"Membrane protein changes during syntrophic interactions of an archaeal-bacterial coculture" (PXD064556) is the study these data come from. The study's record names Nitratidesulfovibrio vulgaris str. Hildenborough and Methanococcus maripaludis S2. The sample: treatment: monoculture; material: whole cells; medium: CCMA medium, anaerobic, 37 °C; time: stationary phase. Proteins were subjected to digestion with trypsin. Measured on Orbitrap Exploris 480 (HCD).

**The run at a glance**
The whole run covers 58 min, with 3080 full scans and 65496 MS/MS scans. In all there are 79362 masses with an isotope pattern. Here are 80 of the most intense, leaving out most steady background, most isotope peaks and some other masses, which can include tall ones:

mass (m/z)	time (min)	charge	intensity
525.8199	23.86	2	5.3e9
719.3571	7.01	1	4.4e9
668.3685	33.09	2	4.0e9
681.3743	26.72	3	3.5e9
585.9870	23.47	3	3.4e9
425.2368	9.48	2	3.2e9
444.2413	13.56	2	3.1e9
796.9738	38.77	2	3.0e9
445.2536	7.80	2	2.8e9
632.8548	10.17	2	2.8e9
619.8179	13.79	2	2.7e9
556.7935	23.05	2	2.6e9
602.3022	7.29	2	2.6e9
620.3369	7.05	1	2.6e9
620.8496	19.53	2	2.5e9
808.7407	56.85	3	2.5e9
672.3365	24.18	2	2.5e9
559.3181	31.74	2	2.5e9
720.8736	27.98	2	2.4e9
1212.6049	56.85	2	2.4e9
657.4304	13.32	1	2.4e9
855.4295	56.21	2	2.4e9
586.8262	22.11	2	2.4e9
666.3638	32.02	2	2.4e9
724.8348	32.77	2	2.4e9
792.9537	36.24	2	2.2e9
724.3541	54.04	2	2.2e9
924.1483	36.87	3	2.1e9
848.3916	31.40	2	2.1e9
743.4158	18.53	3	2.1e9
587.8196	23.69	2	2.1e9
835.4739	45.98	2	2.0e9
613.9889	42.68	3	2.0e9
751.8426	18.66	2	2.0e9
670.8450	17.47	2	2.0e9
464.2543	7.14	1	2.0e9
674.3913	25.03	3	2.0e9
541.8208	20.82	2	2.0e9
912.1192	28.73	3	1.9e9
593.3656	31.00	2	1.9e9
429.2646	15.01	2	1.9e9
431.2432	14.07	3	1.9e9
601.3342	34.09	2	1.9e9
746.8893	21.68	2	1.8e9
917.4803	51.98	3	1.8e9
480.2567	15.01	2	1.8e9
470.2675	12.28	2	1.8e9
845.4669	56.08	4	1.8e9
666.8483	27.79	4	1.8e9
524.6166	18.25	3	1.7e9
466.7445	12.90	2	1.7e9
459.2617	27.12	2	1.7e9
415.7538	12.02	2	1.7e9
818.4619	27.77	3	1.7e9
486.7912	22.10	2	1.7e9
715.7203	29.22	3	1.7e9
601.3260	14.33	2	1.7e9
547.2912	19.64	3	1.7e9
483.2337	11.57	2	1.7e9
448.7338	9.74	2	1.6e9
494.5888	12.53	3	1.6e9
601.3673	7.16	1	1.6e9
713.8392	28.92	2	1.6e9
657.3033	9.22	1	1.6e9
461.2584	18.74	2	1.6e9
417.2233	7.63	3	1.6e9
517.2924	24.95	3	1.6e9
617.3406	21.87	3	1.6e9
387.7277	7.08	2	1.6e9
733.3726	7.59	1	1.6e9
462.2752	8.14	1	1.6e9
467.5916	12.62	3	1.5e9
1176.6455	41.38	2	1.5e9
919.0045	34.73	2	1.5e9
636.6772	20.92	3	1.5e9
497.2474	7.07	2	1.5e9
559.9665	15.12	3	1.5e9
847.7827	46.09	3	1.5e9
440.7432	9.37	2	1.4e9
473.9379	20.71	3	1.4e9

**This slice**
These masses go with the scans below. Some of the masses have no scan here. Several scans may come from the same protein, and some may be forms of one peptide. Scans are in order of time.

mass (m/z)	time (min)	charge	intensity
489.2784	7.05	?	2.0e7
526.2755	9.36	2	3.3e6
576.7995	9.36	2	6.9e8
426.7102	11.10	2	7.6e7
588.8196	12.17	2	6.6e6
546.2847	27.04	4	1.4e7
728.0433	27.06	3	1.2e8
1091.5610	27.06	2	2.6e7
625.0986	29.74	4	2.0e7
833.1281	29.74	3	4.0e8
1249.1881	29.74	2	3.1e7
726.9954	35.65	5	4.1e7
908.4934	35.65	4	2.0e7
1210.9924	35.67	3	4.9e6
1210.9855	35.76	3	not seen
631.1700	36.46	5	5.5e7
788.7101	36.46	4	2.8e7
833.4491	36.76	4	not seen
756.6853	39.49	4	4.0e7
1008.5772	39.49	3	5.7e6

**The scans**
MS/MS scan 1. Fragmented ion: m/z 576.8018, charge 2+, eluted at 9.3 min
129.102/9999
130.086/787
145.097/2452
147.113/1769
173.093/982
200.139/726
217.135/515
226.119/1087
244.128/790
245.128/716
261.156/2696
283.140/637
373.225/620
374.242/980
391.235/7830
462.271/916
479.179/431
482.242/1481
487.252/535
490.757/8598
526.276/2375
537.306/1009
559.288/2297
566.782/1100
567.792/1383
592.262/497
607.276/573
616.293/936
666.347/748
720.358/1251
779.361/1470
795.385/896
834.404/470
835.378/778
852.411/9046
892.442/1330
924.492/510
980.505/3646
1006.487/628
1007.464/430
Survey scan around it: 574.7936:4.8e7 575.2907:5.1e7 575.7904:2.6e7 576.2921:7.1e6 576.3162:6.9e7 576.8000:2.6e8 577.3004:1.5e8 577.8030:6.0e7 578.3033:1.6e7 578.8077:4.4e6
Call: TAKGEEYLNK
Reliability: 75%
Not ruled out: TAKGEEYINK (prob. 25%)
These differ only by I and L, which have the same mass.
Peak assignments, taking the likeliest candidate: 147.113: y1, 261.156: y2, 374.242: y3, 537.306: y4, 666.347: y5, 795.385: y6, 852.411: y7, 980.505: y8, 490.757: y8++, 526.276: y9++, 173.093: b2, 487.252: b5, 244.128: b5++, 616.293: b6, 779.361: b7, 892.442: b8, 1006.487: b9, 129.102: y1-H2O, 130.086: y1-NH3, 834.404: y7-H2O, 835.378: y7-NH3, 482.242: y8-NH3++, 145.097: a2, 567.792: precursor-H2O++, 200.139: internal-AK, 479.179: internal-GEEY

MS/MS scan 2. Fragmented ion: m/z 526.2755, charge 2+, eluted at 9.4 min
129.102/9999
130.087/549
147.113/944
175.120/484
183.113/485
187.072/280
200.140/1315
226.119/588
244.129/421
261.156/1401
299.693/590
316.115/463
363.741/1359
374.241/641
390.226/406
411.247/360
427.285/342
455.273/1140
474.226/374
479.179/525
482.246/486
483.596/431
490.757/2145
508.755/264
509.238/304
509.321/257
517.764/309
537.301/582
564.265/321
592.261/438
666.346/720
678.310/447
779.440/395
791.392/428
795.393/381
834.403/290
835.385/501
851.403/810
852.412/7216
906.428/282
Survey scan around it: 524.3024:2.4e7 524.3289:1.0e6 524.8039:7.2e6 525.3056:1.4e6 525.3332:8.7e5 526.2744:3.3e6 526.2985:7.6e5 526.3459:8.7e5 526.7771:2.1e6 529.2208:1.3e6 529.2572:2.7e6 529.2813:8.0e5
Call: AKGEEYLNK
Reliability: 80%
Not ruled out: AKGEEYINK (prob. 15%)
These differ only by I and L, which have the same mass.
Peak assignments, taking the likeliest candidate: 147.113: y1, 261.156: y2, 374.241: y3, 537.301: y4, 666.346: y5, 795.393: y6, 852.412: y7, 490.757: y8++, 200.140: b2, 678.310: b6, 791.392: b7, 129.102: y1-H2O, 130.087: y1-NH3, 244.129: y2-NH3, 834.403: y7-H2O, 835.385: y7-NH3, 482.246: y8-NH3++, 183.113: b2-NH3, 517.764: precursor-NH3++, 187.072: internal-GE, 316.115: internal-GEE, 479.179: internal-GEEY

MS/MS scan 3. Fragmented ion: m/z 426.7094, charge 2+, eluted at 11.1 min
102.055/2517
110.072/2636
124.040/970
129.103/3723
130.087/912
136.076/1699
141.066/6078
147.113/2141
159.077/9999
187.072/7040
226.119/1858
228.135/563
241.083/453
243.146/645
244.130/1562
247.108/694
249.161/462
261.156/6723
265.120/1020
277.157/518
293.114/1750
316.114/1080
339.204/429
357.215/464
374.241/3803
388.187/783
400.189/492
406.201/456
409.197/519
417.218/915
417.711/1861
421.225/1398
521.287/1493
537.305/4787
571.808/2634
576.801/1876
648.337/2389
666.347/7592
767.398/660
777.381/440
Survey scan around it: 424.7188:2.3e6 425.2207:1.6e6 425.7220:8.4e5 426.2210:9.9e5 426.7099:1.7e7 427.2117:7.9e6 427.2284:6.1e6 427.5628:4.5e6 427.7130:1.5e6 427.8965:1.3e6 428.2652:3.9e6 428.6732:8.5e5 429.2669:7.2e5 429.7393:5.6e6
Call: GEEYLNK
Reliability: 45%
Not ruled out: GEEYINK (prob. 45%)
These differ only by I and L, which have the same mass.
Peak assignments, taking the likeliest candidate: 147.113: y1, 261.156: y2, 374.241: y3, 537.305: y4, 666.347: y5, 187.072: b2, 316.114: b3, 129.103: y1-H2O, 130.087: y1-NH3, 243.146: y2-H2O, 244.130: y2-NH3, 357.215: y3-NH3, 648.337: y5-H2O, 777.381: y6-H2O, 159.077: a2, 228.135: internal-LN, 249.161: internal-YL-CO, 265.120: internal-EY-CO, 277.157: internal-YL, 293.114: internal-EY, 388.187: internal-EYL-H2O, 406.201: internal-EYL, 102.055: immonium E, 136.076: immonium Y

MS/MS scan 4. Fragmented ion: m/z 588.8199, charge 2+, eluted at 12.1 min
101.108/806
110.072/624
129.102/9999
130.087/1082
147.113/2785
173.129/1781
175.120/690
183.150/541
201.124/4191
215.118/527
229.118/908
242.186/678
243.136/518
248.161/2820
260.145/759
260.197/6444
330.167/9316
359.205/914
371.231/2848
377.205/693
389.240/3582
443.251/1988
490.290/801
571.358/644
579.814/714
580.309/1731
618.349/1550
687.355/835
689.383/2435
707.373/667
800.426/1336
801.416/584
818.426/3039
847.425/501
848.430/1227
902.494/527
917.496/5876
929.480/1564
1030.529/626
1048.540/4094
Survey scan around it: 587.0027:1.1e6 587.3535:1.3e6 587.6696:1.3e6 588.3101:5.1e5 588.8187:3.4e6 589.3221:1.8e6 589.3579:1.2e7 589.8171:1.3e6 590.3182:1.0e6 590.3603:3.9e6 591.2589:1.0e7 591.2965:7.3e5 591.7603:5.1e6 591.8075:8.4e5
Call: KMVEAGALETK
Reliability: 50%
Not ruled out: KMVEAGAIETK (prob. 50%)
These differ only by I and L, which have the same mass.
Peak assignments, taking the likeliest candidate: 147.113: y1, 248.161: y2, 377.205: y3, 490.290: y4, 618.349: y6, 689.383: y7, 818.426: y8, 917.496: y9, 1048.540: y10, 260.145: b2, 687.355: b7, 800.426: b8, 929.480: b9, 1030.529: b10, 129.102: y1-H2O, 130.087: y1-NH3, 101.108: a1, 579.814: precursor-H2O++, 580.309: precursor-NH3++, 201.124: internal-VE-CO, 229.118: internal-VE, 243.136: internal-LE

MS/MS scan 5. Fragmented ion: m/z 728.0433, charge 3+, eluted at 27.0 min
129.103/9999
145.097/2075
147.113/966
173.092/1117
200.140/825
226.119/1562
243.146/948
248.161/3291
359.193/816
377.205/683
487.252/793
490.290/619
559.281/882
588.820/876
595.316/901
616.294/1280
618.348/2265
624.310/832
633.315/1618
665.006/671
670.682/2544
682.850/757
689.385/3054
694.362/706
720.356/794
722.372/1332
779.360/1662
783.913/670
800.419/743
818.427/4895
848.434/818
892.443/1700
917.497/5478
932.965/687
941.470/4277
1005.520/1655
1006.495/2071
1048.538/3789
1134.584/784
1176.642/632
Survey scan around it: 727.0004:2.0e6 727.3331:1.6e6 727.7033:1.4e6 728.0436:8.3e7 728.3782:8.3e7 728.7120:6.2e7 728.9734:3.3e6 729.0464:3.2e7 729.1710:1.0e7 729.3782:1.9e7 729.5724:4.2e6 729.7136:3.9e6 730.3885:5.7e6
Call: TAKGEEYLNKMVEAGALETK
Reliability: 50%
Not ruled out: TAKGEEYLNKMVEAGAIETK (prob. 50%)
These differ only by I and L, which have the same mass.
Peak assignments, taking the likeliest candidate: 147.113: y1, 248.161: y2, 377.205: y3, 490.290: y4, 618.348: y6, 689.385: y7, 818.427: y8, 917.497: y9, 1048.538: y10, 1176.642: y11, 588.820: y11++, 783.913: y14++, 848.434: y15++, 941.470: y17++, 1005.520: y18++, 670.682: y18+++, 694.362: y19+++, 173.092: b2, 487.252: b5, 616.294: b6, 779.360: b7, 892.443: b8, 1006.495: b9, 1134.584: b10, 633.315: b11++, 682.850: b12++, 129.103: y1-H2O, 359.193: y3-H2O, 800.419: y8-H2O, 932.965: y17-NH3++, 559.281: b10-NH3++, 624.310: b11-H2O++, 145.097: a2, 722.372: precursor-NH3+++, 200.140: internal-AK, 243.146: internal-NK

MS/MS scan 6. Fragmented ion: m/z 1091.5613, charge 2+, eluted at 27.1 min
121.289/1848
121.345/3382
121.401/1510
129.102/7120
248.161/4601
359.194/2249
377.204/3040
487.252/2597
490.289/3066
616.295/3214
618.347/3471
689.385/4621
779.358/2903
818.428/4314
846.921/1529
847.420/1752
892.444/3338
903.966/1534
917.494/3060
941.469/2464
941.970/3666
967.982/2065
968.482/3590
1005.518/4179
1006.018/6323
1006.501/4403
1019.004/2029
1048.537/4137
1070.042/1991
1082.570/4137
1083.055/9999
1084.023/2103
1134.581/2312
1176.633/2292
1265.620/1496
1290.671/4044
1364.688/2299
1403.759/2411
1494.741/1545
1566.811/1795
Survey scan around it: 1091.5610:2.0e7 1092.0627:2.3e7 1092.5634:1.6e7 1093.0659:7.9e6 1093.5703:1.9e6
Call: TAKGEEYLNKMVEAGALETK
Reliability: 50%
Not ruled out: TAKGEEYLNKMVEAGAIETK (prob. 50%)
These differ only by I and L, which have the same mass.
Peak assignments, taking the likeliest candidate: 248.161: y2, 377.204: y3, 490.289: y4, 618.347: y6, 689.385: y7, 818.428: y8, 917.494: y9, 1048.537: y10, 1176.633: y11, 1290.671: y12, 1403.759: y13, 1566.811: y14, 941.469: y17++, 1005.518: y18++, 487.252: b5, 616.295: b6, 779.358: b7, 892.444: b8, 1134.581: b10, 1265.620: b11, 1364.688: b12, 846.921: b16++, 967.982: b18++, 129.102: y1-H2O, 359.194: y3-H2O, 1083.055: precursor-NH3++, 847.420: b16++ isotope, 941.970: y17++ isotope, 968.482: b18++ isotope, 1006.018: y18++ isotope

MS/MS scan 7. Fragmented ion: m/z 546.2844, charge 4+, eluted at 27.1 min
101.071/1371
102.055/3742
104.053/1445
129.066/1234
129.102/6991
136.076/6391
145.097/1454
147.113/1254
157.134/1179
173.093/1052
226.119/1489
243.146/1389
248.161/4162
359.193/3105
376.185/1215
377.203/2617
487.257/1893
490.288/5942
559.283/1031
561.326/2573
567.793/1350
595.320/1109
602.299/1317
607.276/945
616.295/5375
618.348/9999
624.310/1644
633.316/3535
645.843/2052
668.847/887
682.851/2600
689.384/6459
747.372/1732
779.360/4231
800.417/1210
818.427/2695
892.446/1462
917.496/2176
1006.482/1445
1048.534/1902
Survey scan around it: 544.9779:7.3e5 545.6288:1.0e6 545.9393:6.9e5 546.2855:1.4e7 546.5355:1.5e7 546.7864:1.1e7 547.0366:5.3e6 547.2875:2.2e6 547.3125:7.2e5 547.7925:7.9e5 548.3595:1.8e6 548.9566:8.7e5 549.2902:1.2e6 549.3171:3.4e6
Call: TAKGEEYLNKMVEAGALETK
Reliability: 50%
Not ruled out: TAKGEEYLNKMVEAGAIETK (prob. 50%)
These differ only by I and L, which have the same mass.
Peak assignments, taking the likeliest candidate: 147.113: y1, 248.161: y2, 377.203: y3, 490.288: y4, 561.326: y5, 618.348: y6, 689.384: y7, 818.427: y8, 917.496: y9, 1048.534: y10, 645.843: y12++, 173.093: b2, 487.257: b5, 616.295: b6, 779.360: b7, 892.446: b8, 1006.482: b9, 567.793: b10++, 633.316: b11++, 682.851: b12++, 747.372: b13++, 129.102: y1-H2O, 359.193: y3-H2O, 800.417: y8-H2O, 559.283: b10-NH3++, 624.310: b11-H2O++, 145.097: a2, 101.071: internal-AG-CO, 129.066: internal-AG, 243.146: internal-NK, 102.055: immonium E, 104.053: immonium M, 136.076: immonium Y

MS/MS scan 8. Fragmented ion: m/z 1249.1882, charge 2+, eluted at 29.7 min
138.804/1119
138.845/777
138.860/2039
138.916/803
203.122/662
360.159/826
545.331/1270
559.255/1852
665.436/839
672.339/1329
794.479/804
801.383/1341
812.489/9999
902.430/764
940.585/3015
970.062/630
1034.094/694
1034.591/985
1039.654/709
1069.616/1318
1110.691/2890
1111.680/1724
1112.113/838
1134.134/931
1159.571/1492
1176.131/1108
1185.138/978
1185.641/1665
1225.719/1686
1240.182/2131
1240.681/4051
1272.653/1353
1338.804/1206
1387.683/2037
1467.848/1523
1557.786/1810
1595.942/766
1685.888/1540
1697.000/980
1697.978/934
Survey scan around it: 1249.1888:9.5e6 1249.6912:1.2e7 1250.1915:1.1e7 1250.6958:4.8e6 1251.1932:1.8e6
Call: MVEAGALETKEIDAVKPGLGLVEK
Reliability: 99%
Peak assignments: 545.331: y5, 812.489: y8, 940.585: y9, 1039.654: y10, 1110.691: y11, 1225.719: y12, 1338.804: y13, 1467.848: y14, 1595.942: y15, 1697.000: y16, 970.062: y18++, 1034.094: y20++, 1069.616: y21++, 1134.134: y22++, 360.159: b3, 559.255: b6, 672.339: b7, 801.383: b8, 902.430: b9, 1159.571: b11, 1272.653: b12, 1387.683: b13, 1557.786: b15, 1685.888: b16, 1176.131: b23++, 794.479: y8-H2O, 203.122: a2, 1240.182: precursor-H2O++, 1240.681: precursor-NH3++, 1034.591: y20++ isotope

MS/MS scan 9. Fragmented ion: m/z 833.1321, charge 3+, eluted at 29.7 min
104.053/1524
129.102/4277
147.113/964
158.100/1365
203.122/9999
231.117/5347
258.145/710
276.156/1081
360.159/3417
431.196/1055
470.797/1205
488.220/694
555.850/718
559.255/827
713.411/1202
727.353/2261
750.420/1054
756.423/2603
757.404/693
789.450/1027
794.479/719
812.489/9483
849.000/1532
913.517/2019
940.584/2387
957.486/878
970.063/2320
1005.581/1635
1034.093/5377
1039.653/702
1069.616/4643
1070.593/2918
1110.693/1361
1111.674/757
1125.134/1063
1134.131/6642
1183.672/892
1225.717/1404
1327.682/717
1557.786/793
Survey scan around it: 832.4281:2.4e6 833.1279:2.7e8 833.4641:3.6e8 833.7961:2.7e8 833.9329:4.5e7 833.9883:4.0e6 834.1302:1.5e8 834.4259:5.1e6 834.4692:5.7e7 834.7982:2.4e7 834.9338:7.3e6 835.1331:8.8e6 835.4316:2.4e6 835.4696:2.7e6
Same neutral mass as scan 8, at another charge and at about the same time. Shared peaks include that scan's y9, y10, y11, y12, y18++, y20++, y21++ and y22++.
Call: MVEAGALETKEIDAVKPGLGLVEK
Reliability: 99%
Peak assignments: 147.113: y1, 276.156: y2, 812.489: y8, 940.584: y9, 470.797: y9++, 1039.653: y10, 1110.693: y11, 555.850: y11++, 1225.717: y12, 849.000: y16++, 913.517: y17++, 970.063: y18++, 1005.581: y19++, 1034.093: y20++, 1069.616: y21++, 713.411: y21+++, 1134.131: y22++, 756.423: y22+++, 1183.672: y23++, 789.450: y23+++, 231.117: b2, 360.159: b3, 431.196: b4, 488.220: b5, 559.255: b6, 1557.786: b15, 129.102: y1-H2O, 258.145: y2-H2O, 794.479: y8-H2O, 1125.134: y22-H2O++, 203.122: a2, 104.053: immonium M

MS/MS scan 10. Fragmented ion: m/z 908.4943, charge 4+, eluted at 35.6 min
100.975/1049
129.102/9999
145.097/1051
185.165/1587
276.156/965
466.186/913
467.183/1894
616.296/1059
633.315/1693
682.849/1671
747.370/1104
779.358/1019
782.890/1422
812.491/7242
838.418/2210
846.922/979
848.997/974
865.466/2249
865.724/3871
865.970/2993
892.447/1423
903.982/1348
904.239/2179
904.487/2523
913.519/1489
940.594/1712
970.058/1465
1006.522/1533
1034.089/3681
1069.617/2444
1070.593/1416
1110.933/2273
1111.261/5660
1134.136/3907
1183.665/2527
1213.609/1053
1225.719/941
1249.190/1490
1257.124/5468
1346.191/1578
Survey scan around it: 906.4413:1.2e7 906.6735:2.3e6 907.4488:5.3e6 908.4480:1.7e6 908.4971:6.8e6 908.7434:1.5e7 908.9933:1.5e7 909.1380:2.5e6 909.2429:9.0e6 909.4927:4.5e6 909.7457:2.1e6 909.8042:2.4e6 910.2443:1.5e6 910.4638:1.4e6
Relative to scan 9, this peptide measures about 1133.57 Da heavier. Recurring here: that scan's y12, y16++, y17++, y18++, y20++, y21++, y22++ and y23++.
Call: TAKGEEYLNKMVEAGALETKEIDAVKPGLGLVEK
Reliability: 90%
Peak assignments: 276.156: y2, 812.491: y8, 940.594: y9, 1225.719: y12, 848.997: y16++, 913.519: y17++, 970.058: y18++, 1034.089: y20++, 1069.617: y21++, 1134.136: y22++, 1183.665: y23++, 1249.190: y24++, 1110.933: y31+++, 865.466: y32++++, 616.296: b6, 779.358: b7, 892.447: b8, 633.315: b11++, 682.849: b12++, 747.370: b13++, 782.890: b14++, 846.922: b16++, 1346.191: b25++, 129.102: y1-H2O, 838.418: b16-NH3++, 145.097: a2, 903.982: precursor-H2O++++, 904.239: precursor-NH3++++, 865.724: y32++++ isotope, 865.970: y32++++ 2nd isotope, 904.487: precursor-NH3++++ isotope, 1111.261: y31+++ isotope

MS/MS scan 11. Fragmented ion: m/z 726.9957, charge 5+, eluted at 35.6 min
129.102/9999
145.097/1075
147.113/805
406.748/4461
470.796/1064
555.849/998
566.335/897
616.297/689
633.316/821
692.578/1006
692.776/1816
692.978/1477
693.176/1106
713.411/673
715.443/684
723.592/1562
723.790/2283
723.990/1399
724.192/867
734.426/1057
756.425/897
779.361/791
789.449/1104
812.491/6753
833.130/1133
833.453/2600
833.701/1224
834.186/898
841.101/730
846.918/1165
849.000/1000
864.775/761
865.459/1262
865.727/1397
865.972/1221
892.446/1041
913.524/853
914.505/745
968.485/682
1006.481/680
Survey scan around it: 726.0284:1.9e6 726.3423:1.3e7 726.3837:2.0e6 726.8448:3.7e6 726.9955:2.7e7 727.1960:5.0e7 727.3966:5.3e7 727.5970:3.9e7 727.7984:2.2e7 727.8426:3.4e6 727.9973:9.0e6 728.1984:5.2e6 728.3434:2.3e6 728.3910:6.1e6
The same neutral mass as scan 10, in a different charge state and at about the same time. Shared peaks include scan 10's b6, b7, b8, b11++, b16++, y8, y16++ and y17++.
Call: TAKGEEYLNKMVEAGALETKEIDAVKPGLGLVEK
Reliability: 99%
Peak assignments: 147.113: y1, 715.443: y7, 812.491: y8, 406.748: y8++, 470.796: y9++, 555.849: y11++, 734.426: y14++, 849.000: y16++, 566.335: y16+++, 913.524: y17++, 713.411: y21+++, 756.425: y22+++, 789.449: y23+++, 833.130: y24+++, 692.578: y32^5, 616.297: b6, 779.361: b7, 892.446: b8, 1006.481: b9, 633.316: b11++, 846.918: b16++, 841.101: b23+++, 864.775: b24+++, 129.102: y1-H2O, 145.097: a2, 723.592: precursor-NH3^5, 692.776: y32^5 isotope, 692.978: y32^5 2nd isotope, 693.176: y32^5 3rd isotope, 723.790: precursor-NH3^5 isotope, 723.990: precursor-NH3^5 2nd isotope, 724.192: precursor-NH3^5 3rd isotope

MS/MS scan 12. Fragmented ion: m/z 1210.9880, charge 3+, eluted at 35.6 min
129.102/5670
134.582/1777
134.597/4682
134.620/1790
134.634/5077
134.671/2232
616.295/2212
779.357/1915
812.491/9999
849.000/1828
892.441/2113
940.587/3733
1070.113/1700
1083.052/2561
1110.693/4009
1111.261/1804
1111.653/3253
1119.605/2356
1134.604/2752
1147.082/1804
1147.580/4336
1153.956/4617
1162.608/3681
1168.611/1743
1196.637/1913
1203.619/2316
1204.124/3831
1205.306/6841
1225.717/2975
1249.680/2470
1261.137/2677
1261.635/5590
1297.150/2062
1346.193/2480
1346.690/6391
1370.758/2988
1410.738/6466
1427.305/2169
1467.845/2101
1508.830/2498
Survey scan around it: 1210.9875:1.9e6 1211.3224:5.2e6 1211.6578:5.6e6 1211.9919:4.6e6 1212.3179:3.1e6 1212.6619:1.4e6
Same neutral mass as scan 11, in a different charge state and at about the same time. Recurring here: that scan's b6, b7, b8, y8 and y16++.
Call: TAKGEEYLNKMVEAGALETKEIDAVKPGLGLVEK
Reliability: 90%
Peak assignments: 812.491: y8, 940.587: y9, 1110.693: y11, 1225.717: y12, 1467.845: y14, 849.000: y16++, 616.295: b6, 779.357: b7, 892.441: b8, 1147.082: b21++, 1203.619: b22++, 1261.137: b23++, 1346.193: b25++, 129.102: y1-H2O, 1346.690: b12-H2O, 1205.306: precursor-NH3+++, 1147.580: b21++ isotope, 1204.124: b22++ isotope, 1261.635: b23++ isotope

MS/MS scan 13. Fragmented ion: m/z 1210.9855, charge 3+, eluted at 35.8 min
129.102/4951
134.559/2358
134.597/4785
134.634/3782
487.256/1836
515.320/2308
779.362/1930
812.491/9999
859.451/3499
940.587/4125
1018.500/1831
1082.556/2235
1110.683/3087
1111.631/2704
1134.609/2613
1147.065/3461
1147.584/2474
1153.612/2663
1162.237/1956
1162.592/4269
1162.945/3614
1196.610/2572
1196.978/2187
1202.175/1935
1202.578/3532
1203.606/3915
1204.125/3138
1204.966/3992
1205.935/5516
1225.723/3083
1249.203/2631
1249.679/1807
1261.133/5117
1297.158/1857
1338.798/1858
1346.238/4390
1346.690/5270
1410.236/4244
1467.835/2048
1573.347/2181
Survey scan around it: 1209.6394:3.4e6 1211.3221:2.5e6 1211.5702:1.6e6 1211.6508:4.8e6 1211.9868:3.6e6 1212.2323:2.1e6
Same precursor as scan 12 and at about the same time. The peaks in common include that scan's b21++, b22++, b23++, y8, y9, y11, y12 and y14.
Call: TAKGEEYLNKMVEAGALETKEIDAVKPGLGLVEK
Reliability: 90%
Peak assignments: 812.491: y8, 940.587: y9, 1110.683: y11, 1225.723: y12, 1338.798: y13, 1467.835: y14, 1249.203: y24++, 487.256: b5, 779.362: b7, 1018.500: b19++, 1082.556: b20++, 1147.065: b21++, 1203.606: b22++, 1261.133: b23++, 1410.236: b26++, 129.102: y1-H2O, 1346.690: b12-H2O, 1204.966: precursor-H2O+++

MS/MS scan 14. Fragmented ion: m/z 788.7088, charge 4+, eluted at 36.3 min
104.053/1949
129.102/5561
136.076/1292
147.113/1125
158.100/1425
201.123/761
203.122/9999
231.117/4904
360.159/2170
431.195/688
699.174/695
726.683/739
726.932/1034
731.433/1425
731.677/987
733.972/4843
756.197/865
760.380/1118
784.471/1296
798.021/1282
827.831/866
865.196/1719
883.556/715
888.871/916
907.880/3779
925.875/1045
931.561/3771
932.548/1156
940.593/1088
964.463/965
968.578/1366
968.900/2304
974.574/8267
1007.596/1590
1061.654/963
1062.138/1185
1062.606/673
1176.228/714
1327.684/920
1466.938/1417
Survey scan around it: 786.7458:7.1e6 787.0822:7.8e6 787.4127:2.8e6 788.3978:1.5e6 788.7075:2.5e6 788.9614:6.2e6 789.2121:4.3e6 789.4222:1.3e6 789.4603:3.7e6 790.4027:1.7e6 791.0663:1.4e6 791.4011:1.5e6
Against scan 9, the neutral mass is about 654.43 Da heavier. The peaks in common include scan 9's b2, b3, b4 and y1. Moved by the same mass, divided by the ion's charge: scan 9's y8 to 1466.938 (y14 here), y9++ to 798.021 (y15++ here), y16++ to 1176.228 (y22++ here), y21+++ to 931.561 (y27+++ here), y22+++ to 974.574 (y28+++ here).
Call: MVEAGALETKEIDAVKPGLGLVEKLALTKK
Reliability: 90%
Peak assignments: 147.113: y1, 1466.938: y14, 733.972: y14++, 798.021: y15++, 940.593: y18++, 1061.654: y20++, 1176.228: y22++, 865.196: y24+++, 888.871: y25+++, 907.880: y26+++, 931.561: y27+++, 974.574: y28+++, 1007.596: y29+++, 231.117: b2, 360.159: b3, 431.195: b4, 129.102: y1-H2O, 203.122: a2, 104.053: immonium M

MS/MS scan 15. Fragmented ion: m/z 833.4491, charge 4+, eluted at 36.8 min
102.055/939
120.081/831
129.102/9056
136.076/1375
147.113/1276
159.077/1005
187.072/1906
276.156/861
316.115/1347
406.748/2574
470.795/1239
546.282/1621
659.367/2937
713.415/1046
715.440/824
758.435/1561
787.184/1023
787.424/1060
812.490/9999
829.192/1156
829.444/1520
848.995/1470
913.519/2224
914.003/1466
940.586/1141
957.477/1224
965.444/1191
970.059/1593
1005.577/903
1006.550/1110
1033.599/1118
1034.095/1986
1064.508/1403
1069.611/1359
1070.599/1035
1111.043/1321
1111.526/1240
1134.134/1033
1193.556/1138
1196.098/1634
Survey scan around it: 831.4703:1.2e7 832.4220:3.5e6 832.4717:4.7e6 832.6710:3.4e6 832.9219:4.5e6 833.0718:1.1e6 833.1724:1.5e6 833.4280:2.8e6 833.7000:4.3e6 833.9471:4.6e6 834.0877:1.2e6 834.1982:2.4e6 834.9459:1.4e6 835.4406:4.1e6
Relative to scan 13, this peptide measures about 300.17 Da lighter. Recurring here: scan 13's y8 and y9. Shifted by that mass, divided by the ion's charge: that scan's b23++ to 1111.043 (b20++ here).
Call: GEEYLNKMVEAGALETKEIDAVKPGLGLVEK
Reliability: 99%
Peak assignments: 147.113: y1, 276.156: y2, 715.440: y7, 812.490: y8, 406.748: y8++, 940.586: y9, 470.795: y9++, 848.995: y16++, 913.519: y17++, 970.059: y18++, 1005.577: y19++, 1034.095: y20++, 1069.611: y21++, 713.415: y21+++, 1134.134: y22++, 187.072: b2, 316.115: b3, 965.444: b8, 1064.508: b9, 1193.556: b10, 1111.043: b20++, 1196.098: b22++, 129.102: y1-H2O, 159.077: a2, 829.192: precursor-NH3++++, 102.055: immonium E, 136.076: immonium Y, 829.444: precursor-NH3++++ isotope

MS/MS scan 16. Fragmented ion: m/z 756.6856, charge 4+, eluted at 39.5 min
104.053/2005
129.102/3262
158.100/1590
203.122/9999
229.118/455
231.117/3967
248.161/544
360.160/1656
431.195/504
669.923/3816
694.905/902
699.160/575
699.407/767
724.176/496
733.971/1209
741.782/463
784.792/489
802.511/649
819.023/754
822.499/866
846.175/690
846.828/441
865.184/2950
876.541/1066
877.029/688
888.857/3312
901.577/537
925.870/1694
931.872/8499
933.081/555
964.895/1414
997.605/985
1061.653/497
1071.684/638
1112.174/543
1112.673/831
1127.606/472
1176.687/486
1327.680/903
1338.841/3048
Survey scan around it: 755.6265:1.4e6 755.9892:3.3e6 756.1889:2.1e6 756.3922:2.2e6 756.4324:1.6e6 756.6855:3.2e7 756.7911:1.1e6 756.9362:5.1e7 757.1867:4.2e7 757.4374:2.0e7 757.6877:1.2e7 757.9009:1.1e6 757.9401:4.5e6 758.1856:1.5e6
Compared with scan 14, the neutral mass is about 128.09 Da lighter. The peaks in common include scan 14's b2, b3 and b4. Moved by the same mass, divided by the ion's charge: scan 14's y14 to 1338.841 (y13 here), y14++ to 669.923 (y13++ here), y15++ to 733.971 (y14++ here), y18++ to 876.541 (y17++ here), y20++ to 997.605 (y19++ here).
Call: MVEAGALETKEIDAVKPGLGLVEKLALTK
Reliability: 99%
Peak assignments: 248.161: y2, 802.511: y7, 901.577: y8, 1071.684: y10, 1338.841: y13, 669.923: y13++, 733.971: y14++, 819.023: y16++, 876.541: y17++, 933.081: y18++, 997.605: y19++, 1061.653: y20++, 1112.174: y21++, 741.782: y21+++, 1176.687: y22++, 784.792: y22+++, 822.499: y23+++, 846.175: y24+++, 865.184: y25+++, 888.857: y26+++, 931.872: y27+++, 699.160: y27++++, 964.895: y28+++, 231.117: b2, 360.160: b3, 431.195: b4, 129.102: y1-H2O, 203.122: a2, 229.118: internal-VE, 104.053: immonium M, 699.407: y27++++ isotope, 1112.673: y21++ isotope

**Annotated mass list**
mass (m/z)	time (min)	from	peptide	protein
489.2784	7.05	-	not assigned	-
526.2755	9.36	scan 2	AKGEEYLNK (I or L uncertain)	fruB
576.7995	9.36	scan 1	TAKGEEYLNK (I or L uncertain)	fruB
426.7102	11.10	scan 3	GEEYLNK (I or L uncertain)	fruB
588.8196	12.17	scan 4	KMVEAGALETK (I or L uncertain)	fruB
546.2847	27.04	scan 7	TAKGEEYLNKMVEAGALETK (I or L uncertain)	fruB
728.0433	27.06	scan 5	TAKGEEYLNKMVEAGALETK (I or L uncertain)	fruB
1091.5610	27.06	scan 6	TAKGEEYLNKMVEAGALETK (I or L uncertain)	fruB
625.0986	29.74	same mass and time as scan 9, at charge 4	MVEAGALETKEIDAVKPGLGLVEK	fruB
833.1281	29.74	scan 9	MVEAGALETKEIDAVKPGLGLVEK	fruB
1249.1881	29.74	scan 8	MVEAGALETKEIDAVKPGLGLVEK	fruB
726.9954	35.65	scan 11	TAKGEEYLNKMVEAGALETKEIDAVKPGLGLVEK	fruB
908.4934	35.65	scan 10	TAKGEEYLNKMVEAGALETKEIDAVKPGLGLVEK	fruB
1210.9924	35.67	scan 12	TAKGEEYLNKMVEAGALETKEIDAVKPGLGLVEK	fruB
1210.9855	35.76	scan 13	TAKGEEYLNKMVEAGALETKEIDAVKPGLGLVEK	fruB
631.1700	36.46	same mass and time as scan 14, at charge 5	MVEAGALETKEIDAVKPGLGLVEKLALTKK	fruB
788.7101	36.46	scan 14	MVEAGALETKEIDAVKPGLGLVEKLALTKK	fruB
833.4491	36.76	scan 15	GEEYLNKMVEAGALETKEIDAVKPGLGLVEK	fruB
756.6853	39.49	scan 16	MVEAGALETKEIDAVKPGLGLVEKLALTK	fruB
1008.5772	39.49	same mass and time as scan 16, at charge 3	MVEAGALETKEIDAVKPGLGLVEKLALTK	fruB

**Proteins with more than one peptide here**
- Scans 1, 2, 3, 4, 5, 6, 7, 8, 9, 10, 11, 12, 13, 14, 15 and 16: 10 peptides of Coenzyme F420 hydrogenase subunit beta (fruB, Q6LXG6). These scans cover residues 224-263 of its 282 residues.